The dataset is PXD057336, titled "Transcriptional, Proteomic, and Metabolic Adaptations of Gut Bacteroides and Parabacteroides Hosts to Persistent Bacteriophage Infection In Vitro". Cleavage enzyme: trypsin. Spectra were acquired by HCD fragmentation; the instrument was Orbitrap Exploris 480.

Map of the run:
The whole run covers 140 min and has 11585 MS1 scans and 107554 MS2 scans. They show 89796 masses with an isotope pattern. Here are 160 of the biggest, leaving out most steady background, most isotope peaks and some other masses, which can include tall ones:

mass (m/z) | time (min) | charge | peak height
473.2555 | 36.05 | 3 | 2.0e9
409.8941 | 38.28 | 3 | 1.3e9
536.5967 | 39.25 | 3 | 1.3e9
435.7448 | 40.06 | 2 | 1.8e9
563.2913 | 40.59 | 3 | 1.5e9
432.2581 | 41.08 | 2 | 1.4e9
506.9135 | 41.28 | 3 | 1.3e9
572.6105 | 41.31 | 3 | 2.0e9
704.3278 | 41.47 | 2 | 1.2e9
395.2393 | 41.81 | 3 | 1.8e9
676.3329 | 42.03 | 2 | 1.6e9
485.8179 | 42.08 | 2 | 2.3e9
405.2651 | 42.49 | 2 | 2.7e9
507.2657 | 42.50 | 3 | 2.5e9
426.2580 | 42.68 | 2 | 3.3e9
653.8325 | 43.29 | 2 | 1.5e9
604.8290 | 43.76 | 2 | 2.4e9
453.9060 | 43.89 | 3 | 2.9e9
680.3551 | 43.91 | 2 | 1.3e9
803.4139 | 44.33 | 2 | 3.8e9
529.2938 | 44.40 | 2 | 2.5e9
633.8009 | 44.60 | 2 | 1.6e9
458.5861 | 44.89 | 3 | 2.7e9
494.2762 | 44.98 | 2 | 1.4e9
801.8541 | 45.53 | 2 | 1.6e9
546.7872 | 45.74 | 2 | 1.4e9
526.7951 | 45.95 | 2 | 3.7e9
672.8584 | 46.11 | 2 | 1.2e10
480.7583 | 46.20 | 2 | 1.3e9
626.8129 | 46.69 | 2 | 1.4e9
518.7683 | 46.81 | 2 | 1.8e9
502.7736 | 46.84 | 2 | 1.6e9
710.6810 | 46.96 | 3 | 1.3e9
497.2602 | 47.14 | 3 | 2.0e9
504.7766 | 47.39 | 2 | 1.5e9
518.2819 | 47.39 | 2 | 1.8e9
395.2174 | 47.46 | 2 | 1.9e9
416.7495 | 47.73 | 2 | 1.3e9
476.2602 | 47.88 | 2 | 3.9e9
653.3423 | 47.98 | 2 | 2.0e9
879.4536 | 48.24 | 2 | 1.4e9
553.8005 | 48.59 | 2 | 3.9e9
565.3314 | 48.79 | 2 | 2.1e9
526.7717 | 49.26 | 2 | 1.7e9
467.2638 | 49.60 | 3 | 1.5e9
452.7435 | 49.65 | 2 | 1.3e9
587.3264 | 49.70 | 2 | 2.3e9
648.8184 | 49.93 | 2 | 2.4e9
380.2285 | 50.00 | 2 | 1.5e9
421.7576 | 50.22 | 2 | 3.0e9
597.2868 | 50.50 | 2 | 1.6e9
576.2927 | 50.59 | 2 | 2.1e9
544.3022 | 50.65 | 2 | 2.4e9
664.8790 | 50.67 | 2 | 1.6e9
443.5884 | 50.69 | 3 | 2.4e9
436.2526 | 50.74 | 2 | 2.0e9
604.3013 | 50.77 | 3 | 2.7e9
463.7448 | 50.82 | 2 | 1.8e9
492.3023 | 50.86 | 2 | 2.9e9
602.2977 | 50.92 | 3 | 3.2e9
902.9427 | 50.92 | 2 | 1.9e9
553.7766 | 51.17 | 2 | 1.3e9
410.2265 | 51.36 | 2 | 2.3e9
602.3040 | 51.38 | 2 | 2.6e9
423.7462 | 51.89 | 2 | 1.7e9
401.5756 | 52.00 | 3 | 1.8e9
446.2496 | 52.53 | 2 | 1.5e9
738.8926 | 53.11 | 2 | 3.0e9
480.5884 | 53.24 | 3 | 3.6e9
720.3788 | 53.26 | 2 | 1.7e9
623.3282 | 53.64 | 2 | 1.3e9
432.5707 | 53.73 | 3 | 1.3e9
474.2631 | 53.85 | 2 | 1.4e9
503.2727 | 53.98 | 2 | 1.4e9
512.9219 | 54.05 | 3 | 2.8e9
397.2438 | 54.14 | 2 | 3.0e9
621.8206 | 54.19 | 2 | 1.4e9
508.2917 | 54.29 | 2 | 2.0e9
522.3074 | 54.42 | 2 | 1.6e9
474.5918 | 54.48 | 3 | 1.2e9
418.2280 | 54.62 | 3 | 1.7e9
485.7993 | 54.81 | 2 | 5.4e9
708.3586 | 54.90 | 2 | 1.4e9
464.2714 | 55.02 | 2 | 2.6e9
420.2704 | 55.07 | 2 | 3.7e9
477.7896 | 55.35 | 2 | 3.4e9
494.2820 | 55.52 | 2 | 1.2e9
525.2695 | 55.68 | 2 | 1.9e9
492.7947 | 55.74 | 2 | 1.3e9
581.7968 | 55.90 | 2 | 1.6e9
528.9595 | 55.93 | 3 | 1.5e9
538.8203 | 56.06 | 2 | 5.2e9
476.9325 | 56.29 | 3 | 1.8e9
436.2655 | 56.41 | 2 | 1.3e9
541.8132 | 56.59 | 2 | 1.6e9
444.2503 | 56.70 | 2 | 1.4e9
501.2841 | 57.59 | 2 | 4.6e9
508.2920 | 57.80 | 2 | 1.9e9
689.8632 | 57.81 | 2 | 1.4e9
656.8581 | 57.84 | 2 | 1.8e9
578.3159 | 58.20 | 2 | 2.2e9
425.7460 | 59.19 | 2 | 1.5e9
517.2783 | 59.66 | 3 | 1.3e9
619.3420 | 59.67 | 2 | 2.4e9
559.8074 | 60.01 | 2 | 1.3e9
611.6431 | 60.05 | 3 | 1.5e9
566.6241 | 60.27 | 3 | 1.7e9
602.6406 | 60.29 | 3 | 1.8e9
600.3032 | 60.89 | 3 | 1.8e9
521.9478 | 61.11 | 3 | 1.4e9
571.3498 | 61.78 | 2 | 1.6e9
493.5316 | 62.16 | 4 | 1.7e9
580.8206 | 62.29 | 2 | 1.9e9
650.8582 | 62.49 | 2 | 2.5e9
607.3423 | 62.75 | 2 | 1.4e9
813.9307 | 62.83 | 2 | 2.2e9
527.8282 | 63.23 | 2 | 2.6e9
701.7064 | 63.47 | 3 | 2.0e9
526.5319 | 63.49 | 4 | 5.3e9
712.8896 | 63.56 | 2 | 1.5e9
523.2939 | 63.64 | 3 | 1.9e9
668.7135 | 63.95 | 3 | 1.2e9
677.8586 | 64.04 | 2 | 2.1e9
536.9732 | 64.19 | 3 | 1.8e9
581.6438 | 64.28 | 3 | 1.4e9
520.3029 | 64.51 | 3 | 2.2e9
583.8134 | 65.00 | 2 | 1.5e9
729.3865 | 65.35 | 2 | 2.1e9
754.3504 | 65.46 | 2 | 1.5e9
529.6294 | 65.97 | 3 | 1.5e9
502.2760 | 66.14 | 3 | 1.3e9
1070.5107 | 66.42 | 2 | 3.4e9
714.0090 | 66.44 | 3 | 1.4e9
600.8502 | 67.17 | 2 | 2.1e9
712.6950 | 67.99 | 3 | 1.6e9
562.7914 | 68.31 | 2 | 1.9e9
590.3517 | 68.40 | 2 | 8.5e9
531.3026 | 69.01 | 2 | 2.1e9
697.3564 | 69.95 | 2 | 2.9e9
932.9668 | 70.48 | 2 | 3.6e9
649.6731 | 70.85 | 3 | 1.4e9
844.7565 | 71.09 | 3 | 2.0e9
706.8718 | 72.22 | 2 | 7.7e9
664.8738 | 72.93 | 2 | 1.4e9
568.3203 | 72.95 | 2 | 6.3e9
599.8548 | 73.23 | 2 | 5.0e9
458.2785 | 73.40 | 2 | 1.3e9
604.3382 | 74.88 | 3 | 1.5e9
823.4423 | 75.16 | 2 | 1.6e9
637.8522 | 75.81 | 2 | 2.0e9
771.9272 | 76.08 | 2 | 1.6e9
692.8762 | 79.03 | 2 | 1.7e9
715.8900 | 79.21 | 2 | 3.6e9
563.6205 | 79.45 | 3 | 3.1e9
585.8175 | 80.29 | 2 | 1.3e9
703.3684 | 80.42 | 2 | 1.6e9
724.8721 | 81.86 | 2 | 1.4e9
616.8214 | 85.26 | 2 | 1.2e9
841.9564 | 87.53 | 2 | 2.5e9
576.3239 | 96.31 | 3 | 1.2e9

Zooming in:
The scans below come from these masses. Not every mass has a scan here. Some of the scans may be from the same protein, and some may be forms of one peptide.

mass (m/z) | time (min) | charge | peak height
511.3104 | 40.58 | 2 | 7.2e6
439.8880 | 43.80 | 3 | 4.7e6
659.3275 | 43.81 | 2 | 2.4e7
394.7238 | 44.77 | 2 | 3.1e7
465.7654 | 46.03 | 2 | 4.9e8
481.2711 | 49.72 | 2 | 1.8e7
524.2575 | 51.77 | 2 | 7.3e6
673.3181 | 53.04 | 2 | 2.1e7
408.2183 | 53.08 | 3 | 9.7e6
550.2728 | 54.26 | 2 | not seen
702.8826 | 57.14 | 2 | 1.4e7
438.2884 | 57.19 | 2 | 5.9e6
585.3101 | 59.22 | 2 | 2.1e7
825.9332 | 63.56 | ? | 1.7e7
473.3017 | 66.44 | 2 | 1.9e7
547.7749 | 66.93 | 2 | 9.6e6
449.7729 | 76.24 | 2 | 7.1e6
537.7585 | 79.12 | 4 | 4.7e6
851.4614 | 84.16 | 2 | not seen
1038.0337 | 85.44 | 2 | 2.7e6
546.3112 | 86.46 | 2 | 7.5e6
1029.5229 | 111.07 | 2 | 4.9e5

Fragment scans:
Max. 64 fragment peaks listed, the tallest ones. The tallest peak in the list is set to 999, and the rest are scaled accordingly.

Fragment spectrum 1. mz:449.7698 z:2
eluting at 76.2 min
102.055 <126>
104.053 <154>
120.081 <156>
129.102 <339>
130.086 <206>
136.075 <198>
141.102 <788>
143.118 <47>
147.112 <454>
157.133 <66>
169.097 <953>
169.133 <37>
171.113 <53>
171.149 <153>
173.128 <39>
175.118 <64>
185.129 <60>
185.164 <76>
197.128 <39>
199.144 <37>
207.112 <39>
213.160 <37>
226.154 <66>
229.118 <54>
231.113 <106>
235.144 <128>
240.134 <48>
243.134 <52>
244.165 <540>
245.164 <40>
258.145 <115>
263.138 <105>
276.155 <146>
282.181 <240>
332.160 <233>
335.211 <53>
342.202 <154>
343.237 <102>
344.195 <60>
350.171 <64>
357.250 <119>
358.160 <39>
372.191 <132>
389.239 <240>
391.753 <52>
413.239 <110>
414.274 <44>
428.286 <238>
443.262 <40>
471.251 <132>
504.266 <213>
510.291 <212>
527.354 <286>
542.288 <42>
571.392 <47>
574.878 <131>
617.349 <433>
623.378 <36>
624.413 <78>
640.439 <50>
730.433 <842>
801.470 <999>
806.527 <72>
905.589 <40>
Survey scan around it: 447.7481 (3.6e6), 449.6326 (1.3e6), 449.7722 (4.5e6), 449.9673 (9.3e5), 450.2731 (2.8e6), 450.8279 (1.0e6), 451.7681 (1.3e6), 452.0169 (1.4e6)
Peak labels: {"147.112": "y1 +K", "276.155": "y2 +E", "389.239": "y3 +L", "504.266": "y4 +D", "617.349": "y5 +I", "730.433": "y6 +I", "169.097": "b2 +AP", "282.181": "b3 +I", "510.291": "b5 +ID", "623.378": "b6 +L", "129.102": "y1-H2O", "130.086": "y1-NH3", "258.145": "y2-H2O", "141.102": "a2", "229.118": "internal ID", "243.134": "internal LE", "342.202": "internal IID", "358.160": "internal DLE", "102.055": "E immonium"}
Candidates, best first:
* APIIDLEK (85%)
* PAIIDLEK (5%)
From: a variant or close relative of MACPF domain-containing protein (DWX27_14115, A0AAQ0LNF1, Bacteroides intestinalis)

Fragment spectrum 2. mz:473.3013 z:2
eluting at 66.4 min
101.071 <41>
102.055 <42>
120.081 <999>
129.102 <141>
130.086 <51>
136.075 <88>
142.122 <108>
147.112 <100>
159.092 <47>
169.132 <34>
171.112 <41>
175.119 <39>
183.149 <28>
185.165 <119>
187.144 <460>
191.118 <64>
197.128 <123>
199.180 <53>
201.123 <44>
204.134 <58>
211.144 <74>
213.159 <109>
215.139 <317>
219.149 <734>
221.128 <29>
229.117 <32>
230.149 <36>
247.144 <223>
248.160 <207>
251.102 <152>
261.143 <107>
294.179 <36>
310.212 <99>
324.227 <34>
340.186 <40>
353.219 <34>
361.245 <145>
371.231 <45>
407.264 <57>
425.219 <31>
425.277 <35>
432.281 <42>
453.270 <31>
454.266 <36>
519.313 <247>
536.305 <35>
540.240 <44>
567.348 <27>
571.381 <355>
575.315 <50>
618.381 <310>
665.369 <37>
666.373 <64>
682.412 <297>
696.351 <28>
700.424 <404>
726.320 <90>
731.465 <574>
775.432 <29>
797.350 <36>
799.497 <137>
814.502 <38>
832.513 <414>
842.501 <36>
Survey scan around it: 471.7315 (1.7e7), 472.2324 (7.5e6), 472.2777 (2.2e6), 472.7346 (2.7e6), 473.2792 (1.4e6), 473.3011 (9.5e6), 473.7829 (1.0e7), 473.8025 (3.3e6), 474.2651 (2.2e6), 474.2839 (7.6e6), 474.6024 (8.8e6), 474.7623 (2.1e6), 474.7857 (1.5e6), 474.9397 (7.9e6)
Peak labels: {"147.112": "y1 +K", "248.160": "y2 +T", "361.245": "y3 +L", "432.281": "y4 +A", "519.313": "y5 +S", "618.381": "y6 +V", "731.465": "y7 +L", "832.513": "y8 +T", "215.139": "b2 +IT", "799.497": "b8", "129.102": "y1-H2O", "130.086": "y1-NH3", "230.149": "y2-H2O", "814.502": "y8-H2O", "197.128": "b2-H2O", "310.212": "b3-H2O", "567.348": "b6-H2O", "187.144": "a2", "371.231": "internal LVSA"}
Candidates, best first:
* ITLVSALTK (99%)
From: MACPF domain-containing protein (DWX27_14115, A0AAQ0LNF1, Bacteroides intestinalis)

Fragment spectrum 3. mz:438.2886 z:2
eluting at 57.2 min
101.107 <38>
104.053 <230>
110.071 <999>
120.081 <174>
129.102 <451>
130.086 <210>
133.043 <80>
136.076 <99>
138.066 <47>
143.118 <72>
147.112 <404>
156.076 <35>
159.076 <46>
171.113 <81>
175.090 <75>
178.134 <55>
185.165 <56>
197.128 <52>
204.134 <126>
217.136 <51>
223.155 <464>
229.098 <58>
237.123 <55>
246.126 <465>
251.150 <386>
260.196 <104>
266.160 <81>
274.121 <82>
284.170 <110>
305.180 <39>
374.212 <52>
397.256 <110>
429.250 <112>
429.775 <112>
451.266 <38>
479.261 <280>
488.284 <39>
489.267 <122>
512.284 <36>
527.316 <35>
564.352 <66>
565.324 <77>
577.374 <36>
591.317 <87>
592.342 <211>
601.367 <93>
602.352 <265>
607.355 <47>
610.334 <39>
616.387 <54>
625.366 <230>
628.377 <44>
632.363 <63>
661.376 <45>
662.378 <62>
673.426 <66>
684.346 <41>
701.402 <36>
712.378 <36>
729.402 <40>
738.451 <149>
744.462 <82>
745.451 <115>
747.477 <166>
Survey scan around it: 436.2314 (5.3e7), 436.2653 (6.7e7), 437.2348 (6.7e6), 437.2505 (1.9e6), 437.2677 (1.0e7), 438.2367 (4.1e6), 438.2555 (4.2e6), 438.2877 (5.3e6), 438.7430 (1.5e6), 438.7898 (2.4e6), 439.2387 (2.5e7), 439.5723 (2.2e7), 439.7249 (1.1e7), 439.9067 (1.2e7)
Peak labels: {"147.112": "y1 +K", "260.196": "y2 +L", "577.374": "y5 +GIF", "747.477": "y7 +GL", "616.387": "b6", "129.102": "y1-H2O", "130.086": "y1-NH3", "673.426": "y6-NH3", "101.107": "a1", "429.775": "parent-NH3²⁺", "120.081": "F immonium"}
Candidates, best first:
* KGLGIFLK (95%)
From: NADH pyrophosphatase (nudC_1, A0A6N2V023, Bacteroides intestinalis)

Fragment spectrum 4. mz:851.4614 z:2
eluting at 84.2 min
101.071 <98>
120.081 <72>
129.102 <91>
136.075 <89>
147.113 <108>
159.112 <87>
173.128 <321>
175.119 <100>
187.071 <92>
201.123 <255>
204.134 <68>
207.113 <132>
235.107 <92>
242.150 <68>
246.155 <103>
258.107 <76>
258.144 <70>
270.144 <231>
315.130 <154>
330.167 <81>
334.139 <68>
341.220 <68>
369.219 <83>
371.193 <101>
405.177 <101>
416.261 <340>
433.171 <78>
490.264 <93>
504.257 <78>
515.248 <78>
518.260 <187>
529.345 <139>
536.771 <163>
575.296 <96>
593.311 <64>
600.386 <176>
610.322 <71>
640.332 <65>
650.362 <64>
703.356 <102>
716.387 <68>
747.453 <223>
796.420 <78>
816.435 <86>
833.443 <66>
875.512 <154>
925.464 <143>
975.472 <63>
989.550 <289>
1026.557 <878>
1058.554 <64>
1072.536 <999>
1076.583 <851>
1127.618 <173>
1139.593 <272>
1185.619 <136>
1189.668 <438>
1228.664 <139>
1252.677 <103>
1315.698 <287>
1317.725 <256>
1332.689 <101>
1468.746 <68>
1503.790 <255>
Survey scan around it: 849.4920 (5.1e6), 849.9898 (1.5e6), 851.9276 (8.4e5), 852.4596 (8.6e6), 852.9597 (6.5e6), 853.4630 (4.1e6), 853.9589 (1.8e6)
Peak labels: {"147.113": "y1 +K", "204.134": "y2 +G", "504.257": "y4 +WN", "703.356": "y6 +QA", "816.435": "y7 +L", "1026.557": "y9 +PL", "1228.664": "y11 +TT", "1315.698": "y12 +S", "201.123": "b2 +LS", "575.296": "b6", "1127.618": "b11", "129.102": "y1-H2O", "270.144": "b3-H2O", "369.219": "b4-H2O", "173.128": "a2", "101.071": "Q immonium"}
Candidates, best first:
* LSSVSTTPLLQAWNGK (99%)
From: MACPF domain-containing protein (DWX27_14115, A0AAQ0LNF1, Bacteroides intestinalis)
Probably co-isolated: TVGEQLSNQFAIGLAR (2+, m/z 852.46): y1 175.119, y2 246.155, b3 258.144, y4 416.261, b5 515.248, y5 529.345, y6 600.386, y7 747.453, y8 875.512, y9 989.550, y10 1076.583, y11 1189.668, y12 1317.725, y14 1503.790

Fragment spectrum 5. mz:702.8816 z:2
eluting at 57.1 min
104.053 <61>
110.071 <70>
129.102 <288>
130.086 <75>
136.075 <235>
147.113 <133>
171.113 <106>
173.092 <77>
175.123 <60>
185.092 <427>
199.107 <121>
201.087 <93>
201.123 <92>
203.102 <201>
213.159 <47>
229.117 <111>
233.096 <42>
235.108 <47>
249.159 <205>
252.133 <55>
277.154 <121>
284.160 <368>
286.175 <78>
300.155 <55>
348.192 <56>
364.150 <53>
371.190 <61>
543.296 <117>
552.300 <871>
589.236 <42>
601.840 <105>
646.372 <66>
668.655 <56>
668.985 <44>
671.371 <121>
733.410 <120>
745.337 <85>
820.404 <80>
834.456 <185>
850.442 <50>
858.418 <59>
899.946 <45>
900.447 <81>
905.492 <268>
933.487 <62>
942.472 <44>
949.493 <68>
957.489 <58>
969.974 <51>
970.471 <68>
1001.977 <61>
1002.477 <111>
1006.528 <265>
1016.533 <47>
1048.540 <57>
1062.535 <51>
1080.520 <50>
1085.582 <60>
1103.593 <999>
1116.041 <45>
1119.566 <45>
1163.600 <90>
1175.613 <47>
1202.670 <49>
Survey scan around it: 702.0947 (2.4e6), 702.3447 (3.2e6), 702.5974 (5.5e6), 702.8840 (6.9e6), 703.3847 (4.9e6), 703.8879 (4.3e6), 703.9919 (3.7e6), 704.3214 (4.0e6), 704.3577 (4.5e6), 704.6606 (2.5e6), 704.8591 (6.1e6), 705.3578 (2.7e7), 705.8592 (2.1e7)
Peak labels: {"147.113": "y1 +K", "646.372": "y6", "733.410": "y7 +S", "834.456": "y8 +T", "905.492": "y9 +A", "1103.593": "y11 +PT", "552.300": "y11²⁺", "1202.670": "y12 +V", "601.840": "y12²⁺", "203.102": "b2 +TT", "129.102": "y1-H2O", "130.086": "y1-NH3", "1085.582": "y11-H2O", "543.296": "y11-H2O²⁺", "185.092": "b2-H2O", "284.160": "b3-H2O", "171.113": "internal PT-CO", "173.092": "internal TA", "199.107": "internal PT", "201.123": "internal TV", "213.159": "internal IV", "229.117": "internal DI", "371.190": "internal PTAT"}
Candidates, best first:
* TTVPTATSATDIVK (99%)
From: MACPF domain-containing protein (DWX27_14115, A0AAQ0LNF1, Bacteroides intestinalis)

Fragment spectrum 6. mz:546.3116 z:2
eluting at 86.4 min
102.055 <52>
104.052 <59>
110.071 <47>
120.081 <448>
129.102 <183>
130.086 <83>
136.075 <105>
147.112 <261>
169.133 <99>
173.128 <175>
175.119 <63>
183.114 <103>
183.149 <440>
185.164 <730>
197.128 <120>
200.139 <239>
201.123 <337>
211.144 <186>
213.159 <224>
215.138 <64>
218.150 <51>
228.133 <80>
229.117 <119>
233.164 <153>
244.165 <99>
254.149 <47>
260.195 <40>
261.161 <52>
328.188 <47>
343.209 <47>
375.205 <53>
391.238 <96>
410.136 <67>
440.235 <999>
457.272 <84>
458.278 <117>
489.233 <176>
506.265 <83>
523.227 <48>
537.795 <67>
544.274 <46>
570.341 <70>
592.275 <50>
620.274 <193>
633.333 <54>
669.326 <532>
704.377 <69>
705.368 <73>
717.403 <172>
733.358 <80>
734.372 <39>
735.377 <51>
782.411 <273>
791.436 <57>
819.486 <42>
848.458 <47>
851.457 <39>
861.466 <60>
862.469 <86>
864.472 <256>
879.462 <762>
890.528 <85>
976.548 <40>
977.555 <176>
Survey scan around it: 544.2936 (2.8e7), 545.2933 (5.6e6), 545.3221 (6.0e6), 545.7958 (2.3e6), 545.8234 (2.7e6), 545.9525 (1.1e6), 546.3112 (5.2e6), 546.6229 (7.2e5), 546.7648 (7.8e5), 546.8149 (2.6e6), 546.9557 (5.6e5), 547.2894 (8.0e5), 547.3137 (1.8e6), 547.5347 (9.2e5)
Peak labels: {"147.112": "y1 +K", "260.195": "y2 +I", "391.238": "y3 +M", "506.265": "y4 +D", "669.326": "y5 +Y", "782.411": "y6 +I", "879.462": "y7 +P", "440.235": "y7²⁺", "213.159": "b2 +VL", "129.102": "y1-H2O", "130.086": "y1-NH3", "489.233": "y4-NH3", "185.164": "a2", "537.795": "parent-NH3²⁺", "183.149": "internal LP-CO", "211.144": "internal LP", "410.136": "internal YDM", "620.274": "internal PIYDM", "733.358": "internal PIYDMI", "104.052": "M immonium", "136.075": "Y immonium"}
Candidates, best first:
* VLPIYDMIK (99%)
From: MACPF domain-containing protein (DWX27_14115, A0AAQ0LNF1, Bacteroides intestinalis)

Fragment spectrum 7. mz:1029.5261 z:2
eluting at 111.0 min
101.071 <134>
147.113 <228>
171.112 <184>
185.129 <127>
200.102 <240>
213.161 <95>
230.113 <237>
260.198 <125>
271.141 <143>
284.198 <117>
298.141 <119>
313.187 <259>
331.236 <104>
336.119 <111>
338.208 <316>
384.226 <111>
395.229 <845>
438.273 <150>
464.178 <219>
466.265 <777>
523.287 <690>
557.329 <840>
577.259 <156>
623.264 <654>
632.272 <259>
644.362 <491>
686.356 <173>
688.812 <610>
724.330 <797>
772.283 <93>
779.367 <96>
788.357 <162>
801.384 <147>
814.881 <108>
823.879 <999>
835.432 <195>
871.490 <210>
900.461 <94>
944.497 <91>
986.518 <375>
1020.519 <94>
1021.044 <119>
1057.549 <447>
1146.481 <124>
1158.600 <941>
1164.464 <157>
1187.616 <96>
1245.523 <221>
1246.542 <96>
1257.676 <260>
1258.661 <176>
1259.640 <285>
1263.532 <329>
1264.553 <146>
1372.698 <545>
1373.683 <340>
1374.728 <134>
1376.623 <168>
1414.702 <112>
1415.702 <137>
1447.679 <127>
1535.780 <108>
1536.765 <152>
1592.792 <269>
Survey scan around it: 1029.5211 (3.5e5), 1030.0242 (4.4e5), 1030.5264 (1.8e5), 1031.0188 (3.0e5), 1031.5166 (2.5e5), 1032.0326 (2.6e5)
Peak labels: {"147.113": "y1 +K", "260.198": "y2 +I", "331.236": "y3 +A", "557.329": "y5 +PE", "644.362": "y6 +S", "871.490": "y8 +NL", "986.518": "y9 +D", "1057.549": "y10 +A", "1158.600": "y11 +T", "1257.676": "y12 +V", "1372.698": "y13 +D", "1535.780": "y14 +Y", "1592.792": "y15 +G", "338.208": "b3 +[Gln->pyro-Glu]-QIL", "395.229": "b4 +G", "466.265": "b5 +A", "523.287": "b6 +G", "686.356": "b7 +Y", "801.384": "b8 +D", "900.461": "b9 +V", "1414.702": "b14", "438.273": "a5", "1020.519": "parent-H2O²⁺", "171.112": "internal LG", "185.129": "internal AI", "284.198": "internal ILG", "298.141": "internal PEA", "336.119": "internal GYD", "101.071": "Q immonium", "1415.702": "b14 13C"}
Candidates, best first:
* [Gln->pyro-Glu]-QILGAGYDVTADNLSPEAIK (99%)
From: MACPF domain-containing protein (DWX27_14115, A0AAQ0LNF1, Bacteroides intestinalis)

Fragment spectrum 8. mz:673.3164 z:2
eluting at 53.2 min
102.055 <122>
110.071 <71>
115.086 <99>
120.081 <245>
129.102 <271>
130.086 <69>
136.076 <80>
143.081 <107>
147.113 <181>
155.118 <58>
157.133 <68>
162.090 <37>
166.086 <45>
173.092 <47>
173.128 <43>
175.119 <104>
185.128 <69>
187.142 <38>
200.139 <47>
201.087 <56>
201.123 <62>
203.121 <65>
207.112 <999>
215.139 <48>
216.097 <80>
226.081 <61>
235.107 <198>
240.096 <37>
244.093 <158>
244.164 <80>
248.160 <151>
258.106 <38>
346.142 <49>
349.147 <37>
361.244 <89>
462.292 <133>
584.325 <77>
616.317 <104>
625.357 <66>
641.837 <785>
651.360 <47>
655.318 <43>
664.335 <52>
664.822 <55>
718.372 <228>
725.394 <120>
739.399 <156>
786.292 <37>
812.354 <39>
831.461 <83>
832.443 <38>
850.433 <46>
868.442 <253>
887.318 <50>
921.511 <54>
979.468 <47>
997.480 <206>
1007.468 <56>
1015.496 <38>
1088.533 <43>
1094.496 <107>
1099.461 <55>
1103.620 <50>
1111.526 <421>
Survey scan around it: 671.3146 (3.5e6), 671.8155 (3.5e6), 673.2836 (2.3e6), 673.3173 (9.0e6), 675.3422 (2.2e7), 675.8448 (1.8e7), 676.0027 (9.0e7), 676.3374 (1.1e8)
Peak labels: {"147.113": "y1 +K", "248.160": "y2 +T", "361.244": "y3 +L", "462.292": "y4 +T", "625.357": "y5 +Y", "739.399": "y6 +N", "868.442": "y7 +E", "997.480": "y8 +E", "1111.526": "y9 +N", "235.107": "b2 +SF", "349.147": "b3 +N", "129.102": "y1-H2O", "130.086": "y1-NH3", "850.433": "y7-H2O", "979.468": "y8-H2O", "1094.496": "y9-NH3", "207.112": "a2", "187.142": "internal TL-CO", "215.139": "internal TL", "216.097": "internal NE-CO", "226.081": "internal NE-H2O", "244.093": "internal NE", "102.055": "E immonium", "120.081": "F immonium", "136.076": "Y immonium"}
Candidates, best first:
* SFNEENYTLTK (99%)
From: MACPF domain-containing protein (DWX27_14115, A0AAQ0LNF1, Bacteroides intestinalis)

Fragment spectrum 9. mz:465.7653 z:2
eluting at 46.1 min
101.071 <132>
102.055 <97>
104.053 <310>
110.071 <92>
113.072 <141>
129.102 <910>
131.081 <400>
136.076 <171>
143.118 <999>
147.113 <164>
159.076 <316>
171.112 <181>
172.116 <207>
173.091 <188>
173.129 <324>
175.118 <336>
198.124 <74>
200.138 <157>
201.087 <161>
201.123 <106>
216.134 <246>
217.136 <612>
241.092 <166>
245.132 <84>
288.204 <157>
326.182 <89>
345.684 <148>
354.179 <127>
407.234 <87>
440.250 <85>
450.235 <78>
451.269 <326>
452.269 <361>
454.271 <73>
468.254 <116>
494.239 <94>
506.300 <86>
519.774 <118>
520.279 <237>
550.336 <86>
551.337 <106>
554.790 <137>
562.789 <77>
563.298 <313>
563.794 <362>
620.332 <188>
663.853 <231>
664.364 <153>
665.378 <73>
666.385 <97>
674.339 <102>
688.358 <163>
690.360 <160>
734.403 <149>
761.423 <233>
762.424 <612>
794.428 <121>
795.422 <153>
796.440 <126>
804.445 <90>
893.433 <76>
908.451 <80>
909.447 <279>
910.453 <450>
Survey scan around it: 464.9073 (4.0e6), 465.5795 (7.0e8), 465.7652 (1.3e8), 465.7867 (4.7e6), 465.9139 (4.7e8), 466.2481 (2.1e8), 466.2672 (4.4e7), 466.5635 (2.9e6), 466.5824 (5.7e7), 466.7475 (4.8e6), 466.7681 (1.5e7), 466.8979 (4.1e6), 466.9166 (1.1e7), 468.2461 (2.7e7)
Peak labels: none made
Candidates, best first: unknown

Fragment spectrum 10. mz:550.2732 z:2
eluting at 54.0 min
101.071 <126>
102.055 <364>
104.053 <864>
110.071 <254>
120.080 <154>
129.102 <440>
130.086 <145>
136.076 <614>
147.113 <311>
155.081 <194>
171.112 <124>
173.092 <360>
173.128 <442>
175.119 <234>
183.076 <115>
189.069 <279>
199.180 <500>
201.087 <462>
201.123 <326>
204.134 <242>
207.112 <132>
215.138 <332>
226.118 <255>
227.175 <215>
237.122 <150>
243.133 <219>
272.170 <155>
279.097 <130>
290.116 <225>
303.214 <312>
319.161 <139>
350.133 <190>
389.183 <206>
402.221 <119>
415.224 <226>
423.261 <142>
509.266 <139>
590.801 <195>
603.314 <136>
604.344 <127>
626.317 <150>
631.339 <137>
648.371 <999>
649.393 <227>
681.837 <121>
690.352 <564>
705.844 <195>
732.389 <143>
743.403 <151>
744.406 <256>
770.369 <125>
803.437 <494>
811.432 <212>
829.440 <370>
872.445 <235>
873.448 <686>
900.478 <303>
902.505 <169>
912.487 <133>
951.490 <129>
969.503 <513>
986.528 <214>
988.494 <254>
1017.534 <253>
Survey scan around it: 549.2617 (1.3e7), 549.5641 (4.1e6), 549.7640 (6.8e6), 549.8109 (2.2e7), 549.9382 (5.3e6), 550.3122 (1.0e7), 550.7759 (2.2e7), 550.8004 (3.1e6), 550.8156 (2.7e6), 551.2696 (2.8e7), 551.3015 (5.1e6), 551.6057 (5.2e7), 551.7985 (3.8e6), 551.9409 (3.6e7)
Peak labels: none made
Candidates, best first: unidentified

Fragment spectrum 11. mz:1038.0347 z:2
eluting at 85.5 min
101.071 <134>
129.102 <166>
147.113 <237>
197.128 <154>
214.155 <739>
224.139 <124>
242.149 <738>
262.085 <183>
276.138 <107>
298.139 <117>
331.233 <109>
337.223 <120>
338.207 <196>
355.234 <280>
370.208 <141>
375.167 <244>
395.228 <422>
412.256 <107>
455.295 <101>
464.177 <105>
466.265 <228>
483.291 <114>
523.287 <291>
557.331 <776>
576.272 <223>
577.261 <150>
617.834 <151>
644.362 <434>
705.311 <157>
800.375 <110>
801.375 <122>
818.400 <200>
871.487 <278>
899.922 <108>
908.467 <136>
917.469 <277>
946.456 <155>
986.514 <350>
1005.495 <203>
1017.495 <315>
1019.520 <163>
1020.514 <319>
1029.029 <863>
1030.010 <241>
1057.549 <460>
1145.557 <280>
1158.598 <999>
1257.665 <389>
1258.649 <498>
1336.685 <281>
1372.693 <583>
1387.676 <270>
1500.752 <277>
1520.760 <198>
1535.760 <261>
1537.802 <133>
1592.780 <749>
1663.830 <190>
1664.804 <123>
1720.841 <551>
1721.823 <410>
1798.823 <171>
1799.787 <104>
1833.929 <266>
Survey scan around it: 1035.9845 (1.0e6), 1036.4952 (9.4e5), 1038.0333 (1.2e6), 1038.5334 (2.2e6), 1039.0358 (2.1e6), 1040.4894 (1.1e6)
Relative to scan 7, the neutral mass is about 17.02 Da heavier. Shared peaks include scan 7's y8, y9, y10, y11, y12, y13, y14 and y15. Moved by the same mass: that scan's b3 to 355.234, b4 to 412.256, b5 to 483.291, b8 to 818.400, b9 to 917.469.
Peak labels: {"147.113": "y1 +K", "331.233": "y3 +AI", "557.331": "y5 +PE", "644.362": "y6 +S", "871.487": "y8 +NL", "986.514": "y9 +D", "1057.549": "y10 +A", "1158.598": "y11 +T", "1257.665": "y12 +V", "1372.693": "y13 +D", "1535.760": "y14 +Y", "1592.780": "y15 +G", "1720.841": "y17 +GA", "1833.929": "y18 +L", "242.149": "b2 +QI", "355.234": "b3 +L", "412.256": "b4 +G", "483.291": "b5 +A", "818.400": "b8 +GYD", "917.469": "b9 +V", "129.102": "y1-H2O", "908.467": "y18-H2O²⁺", "224.139": "b2-H2O", "337.223": "b3-H2O", "338.207": "b3-NH3", "395.228": "b4-NH3", "466.265": "b5-NH3", "523.287": "b6-NH3", "801.375": "b8-NH3", "101.071": "a1", "214.155": "a2", "455.295": "a5", "1029.029": "parent-H2O²⁺", "298.139": "internal PEA"}
Candidates, best first:
* QILGAGYDVTADNLSPEAIK (99%)
From: MACPF domain-containing protein (DWX27_14115, A0AAQ0LNF1, Bacteroides intestinalis)

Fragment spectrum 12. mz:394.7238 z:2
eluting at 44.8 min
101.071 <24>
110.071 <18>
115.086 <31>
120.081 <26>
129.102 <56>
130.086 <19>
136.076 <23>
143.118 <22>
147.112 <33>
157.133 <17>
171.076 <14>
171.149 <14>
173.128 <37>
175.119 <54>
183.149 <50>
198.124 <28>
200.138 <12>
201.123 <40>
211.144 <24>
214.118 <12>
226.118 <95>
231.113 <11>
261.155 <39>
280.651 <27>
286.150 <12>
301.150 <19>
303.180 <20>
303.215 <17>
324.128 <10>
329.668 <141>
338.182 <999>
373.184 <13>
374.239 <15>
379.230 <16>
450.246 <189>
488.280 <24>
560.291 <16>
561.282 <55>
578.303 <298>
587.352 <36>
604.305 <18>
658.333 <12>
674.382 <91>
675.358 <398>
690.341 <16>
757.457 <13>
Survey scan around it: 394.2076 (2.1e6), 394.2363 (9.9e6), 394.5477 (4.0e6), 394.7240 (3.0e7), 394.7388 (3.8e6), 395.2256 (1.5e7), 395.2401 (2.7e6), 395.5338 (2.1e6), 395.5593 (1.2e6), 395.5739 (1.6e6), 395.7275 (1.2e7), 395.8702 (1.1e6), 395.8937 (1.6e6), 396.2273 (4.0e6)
Peak labels: none made
Candidates, best first: unidentified

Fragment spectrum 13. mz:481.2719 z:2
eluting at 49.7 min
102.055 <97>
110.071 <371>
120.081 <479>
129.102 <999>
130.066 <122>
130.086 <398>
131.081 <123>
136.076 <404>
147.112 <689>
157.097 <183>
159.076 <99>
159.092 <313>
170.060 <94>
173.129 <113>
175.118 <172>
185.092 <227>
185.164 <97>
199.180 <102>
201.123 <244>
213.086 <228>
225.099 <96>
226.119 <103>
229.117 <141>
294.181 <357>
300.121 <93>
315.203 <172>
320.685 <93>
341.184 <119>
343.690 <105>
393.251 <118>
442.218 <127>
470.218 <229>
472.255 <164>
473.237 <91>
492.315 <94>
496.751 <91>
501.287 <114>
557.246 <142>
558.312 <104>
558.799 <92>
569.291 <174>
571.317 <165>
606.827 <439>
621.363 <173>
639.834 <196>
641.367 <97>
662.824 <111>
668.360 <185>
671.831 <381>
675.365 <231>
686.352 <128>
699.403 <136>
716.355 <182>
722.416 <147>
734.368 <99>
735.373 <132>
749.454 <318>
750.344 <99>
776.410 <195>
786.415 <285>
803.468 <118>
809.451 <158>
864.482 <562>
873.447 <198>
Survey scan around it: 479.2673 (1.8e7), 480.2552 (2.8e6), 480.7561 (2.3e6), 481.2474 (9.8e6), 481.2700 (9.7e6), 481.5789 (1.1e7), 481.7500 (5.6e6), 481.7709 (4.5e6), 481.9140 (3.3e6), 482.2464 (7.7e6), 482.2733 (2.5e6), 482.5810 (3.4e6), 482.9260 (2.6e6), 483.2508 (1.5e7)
Peak labels: {"147.112": "y1 +K", "294.181": "y2 +F", "393.251": "y3 +V", "492.315": "y4 +V", "621.363": "y5 +E", "749.454": "y6 +K", "864.482": "y7 +D", "213.086": "b2 +PD", "341.184": "b3 +K", "569.291": "b5 +EV", "668.360": "b6 +V", "129.102": "y1-H2O", "130.086": "y1-NH3", "185.092": "a2", "102.055": "E immonium", "120.081": "F immonium"}
Candidates, best first:
* PDKEVVFK (99%)
From: MACPF domain-containing protein (DWX27_14115, A0AAQ0LNF1, Bacteroides intestinalis)

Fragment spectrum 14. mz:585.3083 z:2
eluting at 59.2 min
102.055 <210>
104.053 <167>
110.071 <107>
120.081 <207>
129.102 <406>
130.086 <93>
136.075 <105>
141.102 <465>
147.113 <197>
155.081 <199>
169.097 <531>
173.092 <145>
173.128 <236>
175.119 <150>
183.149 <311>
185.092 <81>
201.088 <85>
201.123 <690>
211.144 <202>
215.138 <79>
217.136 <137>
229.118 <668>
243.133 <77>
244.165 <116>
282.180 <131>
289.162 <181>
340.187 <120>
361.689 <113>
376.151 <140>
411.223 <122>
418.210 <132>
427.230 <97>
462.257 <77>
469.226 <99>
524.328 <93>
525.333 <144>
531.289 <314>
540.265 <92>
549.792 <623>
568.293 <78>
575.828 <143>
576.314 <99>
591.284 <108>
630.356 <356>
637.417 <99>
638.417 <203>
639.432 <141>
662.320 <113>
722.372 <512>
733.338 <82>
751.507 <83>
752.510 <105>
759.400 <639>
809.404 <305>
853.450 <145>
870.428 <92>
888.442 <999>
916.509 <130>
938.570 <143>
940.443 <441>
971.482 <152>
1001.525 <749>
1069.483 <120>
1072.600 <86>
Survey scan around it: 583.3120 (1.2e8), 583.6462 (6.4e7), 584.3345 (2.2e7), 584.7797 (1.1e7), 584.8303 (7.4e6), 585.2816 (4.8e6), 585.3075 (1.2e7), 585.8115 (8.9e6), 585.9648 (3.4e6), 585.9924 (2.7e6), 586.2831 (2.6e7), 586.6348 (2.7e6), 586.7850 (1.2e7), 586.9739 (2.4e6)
Peak labels: {"175.119": "y1 +R", "289.162": "y2 +N", "531.289": "y4 +IE", "630.356": "y5 +V", "759.400": "y6 +E", "888.442": "y7 +E", "1001.525": "y8 +L", "549.792": "y9²⁺ +P", "169.097": "b2 +AP", "282.180": "b3 +L", "411.223": "b4 +E", "540.265": "b5 +E", "870.428": "y7-H2O", "141.102": "a2", "340.187": "internal PLE", "469.226": "internal PLEE", "568.293": "internal PLEEV", "102.055": "E immonium"}
Candidates, best first:
* APLEEVIENR (99%)
From: histidine kinase (tmoS_16, A0A6N2XJC8, Bacteroides intestinalis)
Probably co-isolated: VEMSPYDLSK (2+, m/z 584.78): y1 147.113, b2 229.118, y4 462.257, y6 722.372, y7 809.404, y8 940.443, y9 1069.483

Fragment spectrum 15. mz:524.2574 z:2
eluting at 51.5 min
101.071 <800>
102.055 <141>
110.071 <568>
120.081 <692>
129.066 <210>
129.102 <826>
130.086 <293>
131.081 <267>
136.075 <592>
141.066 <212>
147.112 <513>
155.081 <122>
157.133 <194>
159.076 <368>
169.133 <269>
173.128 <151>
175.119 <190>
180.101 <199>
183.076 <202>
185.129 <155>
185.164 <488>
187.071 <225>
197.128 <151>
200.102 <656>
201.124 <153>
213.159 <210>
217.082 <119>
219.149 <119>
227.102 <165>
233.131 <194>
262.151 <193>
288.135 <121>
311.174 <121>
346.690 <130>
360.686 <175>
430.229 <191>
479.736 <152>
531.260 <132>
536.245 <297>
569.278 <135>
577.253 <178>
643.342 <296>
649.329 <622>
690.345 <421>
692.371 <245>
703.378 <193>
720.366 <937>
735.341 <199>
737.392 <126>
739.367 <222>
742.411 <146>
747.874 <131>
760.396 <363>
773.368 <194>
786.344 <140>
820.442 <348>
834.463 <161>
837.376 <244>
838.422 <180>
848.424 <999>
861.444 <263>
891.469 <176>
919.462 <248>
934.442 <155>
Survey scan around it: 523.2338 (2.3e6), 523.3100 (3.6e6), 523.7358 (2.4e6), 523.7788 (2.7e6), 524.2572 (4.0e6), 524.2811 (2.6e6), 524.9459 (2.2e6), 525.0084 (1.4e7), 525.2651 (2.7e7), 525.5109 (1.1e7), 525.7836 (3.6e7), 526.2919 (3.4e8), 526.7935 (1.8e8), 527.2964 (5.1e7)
Peak labels: {"147.112": "y1 +K", "703.378": "y5", "760.396": "y6 +G", "861.444": "y7 +T", "187.071": "b2 +AD", "129.102": "y1-H2O", "130.086": "y1-NH3", "479.736": "y8-H2O²⁺", "159.076": "a2", "101.071": "Q immonium", "102.055": "E immonium"}
Candidates, best first:
* ADTGWQLEK (90%)
From: MACPF domain-containing protein (DWX27_14115, A0AAQ0LNF1, Bacteroides intestinalis)

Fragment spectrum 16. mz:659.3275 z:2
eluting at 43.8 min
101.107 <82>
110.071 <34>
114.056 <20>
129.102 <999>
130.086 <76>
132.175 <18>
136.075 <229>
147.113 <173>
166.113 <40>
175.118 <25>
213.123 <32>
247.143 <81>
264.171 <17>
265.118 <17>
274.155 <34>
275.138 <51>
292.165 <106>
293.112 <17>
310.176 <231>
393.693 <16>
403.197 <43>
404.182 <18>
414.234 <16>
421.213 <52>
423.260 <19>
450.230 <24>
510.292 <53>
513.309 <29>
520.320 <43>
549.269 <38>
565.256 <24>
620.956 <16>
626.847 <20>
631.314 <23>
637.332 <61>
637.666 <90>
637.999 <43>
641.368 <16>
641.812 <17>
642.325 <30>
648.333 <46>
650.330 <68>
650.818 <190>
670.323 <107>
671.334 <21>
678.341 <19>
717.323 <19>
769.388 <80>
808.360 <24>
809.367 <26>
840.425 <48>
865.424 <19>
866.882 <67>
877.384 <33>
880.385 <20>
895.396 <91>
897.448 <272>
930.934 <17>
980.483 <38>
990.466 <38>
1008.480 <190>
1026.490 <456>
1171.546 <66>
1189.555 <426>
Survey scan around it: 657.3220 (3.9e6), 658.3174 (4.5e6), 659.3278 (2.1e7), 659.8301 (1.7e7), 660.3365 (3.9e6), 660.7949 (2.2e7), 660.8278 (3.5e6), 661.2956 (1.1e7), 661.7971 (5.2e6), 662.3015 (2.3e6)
Peak labels: {"147.113": "y1 +K", "310.176": "y2 +Y", "423.260": "y3 +I", "510.292": "y4 +S", "670.323": "y5 +C[Carbamidomethyl]", "769.388": "y6 +V", "840.425": "y7 +A", "897.448": "y8 +G", "1026.490": "y9 +E", "1189.555": "y10 +Y", "292.165": "b2 +KY", "549.269": "b5 +EGA", "275.138": "b5²⁺", "648.333": "b6 +V", "808.360": "b7 +C[Carbamidomethyl]", "895.396": "b8 +S", "1008.480": "b9 +I", "1171.546": "b10 +Y", "129.102": "y1-H2O", "130.086": "y1-NH3", "274.155": "b2-H2O", "403.197": "b3-H2O", "404.182": "b3-NH3", "877.384": "b8-H2O", "990.466": "b9-H2O", "101.107": "a1", "264.171": "a2", "980.483": "a9", "650.818": "parent-NH3²⁺", "265.118": "internal YE-CO", "293.112": "internal YE", "136.075": "Y immonium"}
Candidates, best first:
* KYEGAVC[Carbamidomethyl]SIYK (99%)
From: MACPF domain-containing protein (DWX27_14115, A0AAQ0LNF1, Bacteroides intestinalis)

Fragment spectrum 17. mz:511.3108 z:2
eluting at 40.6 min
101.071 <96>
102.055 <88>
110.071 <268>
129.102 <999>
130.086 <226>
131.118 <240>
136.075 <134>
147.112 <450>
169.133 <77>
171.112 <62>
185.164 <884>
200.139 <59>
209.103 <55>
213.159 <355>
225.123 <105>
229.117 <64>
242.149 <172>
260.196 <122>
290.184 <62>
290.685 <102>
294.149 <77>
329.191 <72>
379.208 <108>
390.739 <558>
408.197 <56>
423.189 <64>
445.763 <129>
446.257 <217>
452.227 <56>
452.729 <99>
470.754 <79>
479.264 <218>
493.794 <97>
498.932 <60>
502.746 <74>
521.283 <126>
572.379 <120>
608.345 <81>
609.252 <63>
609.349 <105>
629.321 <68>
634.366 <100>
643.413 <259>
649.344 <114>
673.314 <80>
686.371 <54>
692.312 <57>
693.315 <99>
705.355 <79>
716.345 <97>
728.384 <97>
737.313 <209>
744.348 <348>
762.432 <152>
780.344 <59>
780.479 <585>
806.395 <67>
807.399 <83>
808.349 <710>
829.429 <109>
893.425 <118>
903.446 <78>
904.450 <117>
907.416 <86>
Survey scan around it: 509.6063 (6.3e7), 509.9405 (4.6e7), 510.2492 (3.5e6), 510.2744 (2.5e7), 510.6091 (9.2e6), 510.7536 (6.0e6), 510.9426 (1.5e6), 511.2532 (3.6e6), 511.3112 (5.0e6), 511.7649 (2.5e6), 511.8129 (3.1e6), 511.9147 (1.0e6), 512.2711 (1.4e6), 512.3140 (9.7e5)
Peak labels: {"147.112": "y1 +K", "260.196": "y2 +L", "572.379": "y5 +AQL", "643.413": "y6 +A", "390.739": "y7²⁺ +H", "242.149": "b2 +LQ", "379.208": "b3 +H", "521.283": "b5 +AA", "649.344": "b6 +Q", "762.432": "b7 +L", "129.102": "y1-H2O", "130.086": "y1-NH3", "446.257": "y8-NH3²⁺", "225.123": "b2-NH3", "408.197": "internal QHAA", "101.071": "Q immonium", "110.071": "H immonium"}
Candidates, best first:
* LQHAAQLLK (99%)
From: histidine kinase (tmoS_16, A0A6N2XJC8, Bacteroides intestinalis)
Probably co-isolated: LVAGAADM[Oxidation]EK (2+, m/z 510.75): b2 213.159, y3 423.189, y5 609.252, y7 737.313, y8 808.349, y9 907.416

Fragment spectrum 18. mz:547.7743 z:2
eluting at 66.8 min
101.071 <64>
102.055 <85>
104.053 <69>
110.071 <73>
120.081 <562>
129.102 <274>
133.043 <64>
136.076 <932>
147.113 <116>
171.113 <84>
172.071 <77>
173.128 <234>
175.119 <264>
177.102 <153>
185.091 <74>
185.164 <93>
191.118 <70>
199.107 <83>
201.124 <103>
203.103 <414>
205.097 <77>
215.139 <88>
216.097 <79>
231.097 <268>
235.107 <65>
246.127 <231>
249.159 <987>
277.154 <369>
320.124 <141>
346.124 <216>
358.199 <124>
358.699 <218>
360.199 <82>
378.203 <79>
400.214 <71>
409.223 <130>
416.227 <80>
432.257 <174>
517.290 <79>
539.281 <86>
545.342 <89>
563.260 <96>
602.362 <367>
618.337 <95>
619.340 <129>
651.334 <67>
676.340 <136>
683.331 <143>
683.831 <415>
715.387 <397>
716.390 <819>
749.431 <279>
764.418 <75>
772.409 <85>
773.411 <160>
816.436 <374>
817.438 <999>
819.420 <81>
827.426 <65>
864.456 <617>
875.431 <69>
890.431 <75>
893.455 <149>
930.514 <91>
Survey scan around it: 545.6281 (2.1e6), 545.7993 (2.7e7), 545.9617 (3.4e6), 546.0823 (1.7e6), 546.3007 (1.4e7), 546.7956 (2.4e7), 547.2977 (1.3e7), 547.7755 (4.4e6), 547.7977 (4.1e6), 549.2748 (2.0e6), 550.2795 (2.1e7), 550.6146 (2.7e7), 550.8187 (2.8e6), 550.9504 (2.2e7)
Peak labels: {"175.119": "y1 +R", "432.257": "y4 +GSI", "545.342": "y5 +L", "602.362": "y6 +G", "749.431": "y7 +F", "864.456": "y8 +D", "231.097": "b2 +TE", "346.124": "b3 +D", "203.103": "a2", "320.124": "internal DFG", "102.055": "E immonium", "120.081": "F immonium"}
Candidates, best first:
* TEDFGLGSIR (99%)
From: NADH pyrophosphatase (nudC_1, A0A6N2V023, Bacteroides intestinalis)

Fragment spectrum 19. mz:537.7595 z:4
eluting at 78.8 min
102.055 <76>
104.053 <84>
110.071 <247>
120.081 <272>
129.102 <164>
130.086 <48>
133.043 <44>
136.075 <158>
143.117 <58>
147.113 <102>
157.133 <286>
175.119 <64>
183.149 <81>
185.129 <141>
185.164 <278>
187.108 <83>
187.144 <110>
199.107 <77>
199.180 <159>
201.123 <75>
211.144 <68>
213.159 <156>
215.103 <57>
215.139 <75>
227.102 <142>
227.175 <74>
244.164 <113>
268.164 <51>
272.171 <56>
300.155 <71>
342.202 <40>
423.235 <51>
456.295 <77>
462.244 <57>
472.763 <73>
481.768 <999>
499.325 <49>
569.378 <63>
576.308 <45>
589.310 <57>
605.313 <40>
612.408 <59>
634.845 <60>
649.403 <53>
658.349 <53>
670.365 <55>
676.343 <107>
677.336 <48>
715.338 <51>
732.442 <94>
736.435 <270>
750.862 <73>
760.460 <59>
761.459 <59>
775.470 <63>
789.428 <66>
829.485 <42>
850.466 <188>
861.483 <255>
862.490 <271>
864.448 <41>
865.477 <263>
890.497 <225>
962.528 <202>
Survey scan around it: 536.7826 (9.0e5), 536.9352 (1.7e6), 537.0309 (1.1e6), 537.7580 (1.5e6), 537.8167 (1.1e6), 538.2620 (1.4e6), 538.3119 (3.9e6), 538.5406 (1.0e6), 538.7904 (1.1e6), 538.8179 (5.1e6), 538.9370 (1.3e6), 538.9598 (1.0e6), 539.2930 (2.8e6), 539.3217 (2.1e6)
Peak labels: none made
Candidates, best first: not identified
Several fragments fit a peptide of similar m/z: VIEYLAIPR (2+, m/z 537.32): y1 175.119, b2 213.159, y2 272.171, b3 342.202, y4 456.295, y5 569.378, y6 732.442, y7 861.483

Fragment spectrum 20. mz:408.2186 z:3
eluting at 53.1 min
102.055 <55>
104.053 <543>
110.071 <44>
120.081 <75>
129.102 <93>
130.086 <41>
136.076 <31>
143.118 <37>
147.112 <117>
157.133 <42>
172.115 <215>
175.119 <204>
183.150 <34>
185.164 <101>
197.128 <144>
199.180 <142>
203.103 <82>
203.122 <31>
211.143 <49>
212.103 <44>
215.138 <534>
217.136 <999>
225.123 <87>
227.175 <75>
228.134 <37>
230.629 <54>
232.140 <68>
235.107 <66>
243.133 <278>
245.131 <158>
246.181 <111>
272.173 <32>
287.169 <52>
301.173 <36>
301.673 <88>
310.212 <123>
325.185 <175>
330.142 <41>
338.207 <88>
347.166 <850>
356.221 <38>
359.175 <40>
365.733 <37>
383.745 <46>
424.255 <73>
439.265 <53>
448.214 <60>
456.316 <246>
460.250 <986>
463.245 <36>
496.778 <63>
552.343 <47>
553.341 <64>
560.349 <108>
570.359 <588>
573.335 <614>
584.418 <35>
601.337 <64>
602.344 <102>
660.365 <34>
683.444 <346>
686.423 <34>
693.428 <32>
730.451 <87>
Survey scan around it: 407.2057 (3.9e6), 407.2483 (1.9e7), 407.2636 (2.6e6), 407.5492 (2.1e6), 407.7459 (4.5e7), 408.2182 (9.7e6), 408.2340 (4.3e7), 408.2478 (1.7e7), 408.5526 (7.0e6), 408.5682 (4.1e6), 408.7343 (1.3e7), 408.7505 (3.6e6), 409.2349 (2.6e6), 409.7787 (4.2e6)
Peak labels: {"147.112": "y1 +K", "560.349": "y5", "730.451": "y7 +GL", "365.733": "y7²⁺", "439.265": "y8²⁺ +F", "496.778": "y9²⁺ +D", "129.102": "y1-H2O", "130.086": "y1-NH3", "203.103": "a2", "102.055": "E immonium", "120.081": "F immonium"}
Candidates, best first:
* TEDFGLGSIRK (90%)
From: NADH pyrophosphatase (nudC_1, A0A6N2V023, Bacteroides intestinalis)
Probably co-isolated: MINPIVK (2+, m/z 407.75): b2 245.131, y2 246.181, b3 359.175, y4 456.316, y5 570.359, y6 683.444

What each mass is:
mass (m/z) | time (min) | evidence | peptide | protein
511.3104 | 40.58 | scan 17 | LQHAAQLLK | histidine kinase (A0A6N2XJC8)
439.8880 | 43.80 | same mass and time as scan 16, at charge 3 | KYEGAVC[Carbamidomethyl]SIYK | MACPF domain-containing protein (A0AAQ0LNF1)
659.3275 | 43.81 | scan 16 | KYEGAVC[Carbamidomethyl]SIYK | MACPF domain-containing protein (A0AAQ0LNF1)
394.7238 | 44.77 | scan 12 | unassigned | -
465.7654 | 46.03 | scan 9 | unassigned | -
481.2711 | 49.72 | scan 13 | PDKEVVFK | MACPF domain-containing protein (A0AAQ0LNF1)
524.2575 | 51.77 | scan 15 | ADTGWQLEK | MACPF domain-containing protein (A0AAQ0LNF1)
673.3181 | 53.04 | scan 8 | SFNEENYTLTK | MACPF domain-containing protein (A0AAQ0LNF1)
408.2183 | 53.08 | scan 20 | TEDFGLGSIRK | NADH pyrophosphatase (A0A6N2V023)
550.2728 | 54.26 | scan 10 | unassigned | -
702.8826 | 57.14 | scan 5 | TTVPTATSATDIVK | MACPF domain-containing protein (A0AAQ0LNF1)
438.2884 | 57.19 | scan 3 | KGLGIFLK | NADH pyrophosphatase (A0A6N2V023)
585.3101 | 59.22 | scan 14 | APLEEVIENR | histidine kinase (A0A6N2XJC8)
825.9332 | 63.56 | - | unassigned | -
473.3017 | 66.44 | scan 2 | ITLVSALTK | MACPF domain-containing protein (A0AAQ0LNF1)
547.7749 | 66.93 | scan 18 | TEDFGLGSIR | NADH pyrophosphatase (A0A6N2V023)
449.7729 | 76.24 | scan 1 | APIIDLEK | a variant or close relative of MACPF domain-containing protein (A0AAQ0LNF1)
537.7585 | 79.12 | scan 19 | unassigned | -
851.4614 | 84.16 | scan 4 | LSSVSTTPLLQAWNGK | MACPF domain-containing protein (A0AAQ0LNF1)
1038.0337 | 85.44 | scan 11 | QILGAGYDVTADNLSPEAIK | MACPF domain-containing protein (A0AAQ0LNF1)
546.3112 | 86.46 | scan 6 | VLPIYDMIK | MACPF domain-containing protein (A0AAQ0LNF1)
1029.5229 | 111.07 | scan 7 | [Gln->pyro-Glu]-QILGAGYDVTADNLSPEAIK | MACPF domain-containing protein (A0AAQ0LNF1)

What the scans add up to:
- Scans 1, 2, 4, 5, 6, 7, 8, 11, 13, 15 and 16: 10 peptides of MACPF domain-containing protein (DWX27_14115, A0AAQ0LNF1, Bacteroides intestinalis) or of its close relatives.
- Scans 3, 18 and 20: 3 peptides of NADH pyrophosphatase (nudC_1, A0A6N2V023, Bacteroides intestinalis). These scans cover residues 154-171 of its 175 residues.
- Scans 14 and 17: 2 peptides of histidine kinase (tmoS_16, A0A6N2XJC8, Bacteroides intestinalis). These scans cover residues 833-842 and 1280-1288 of its 1330 residues.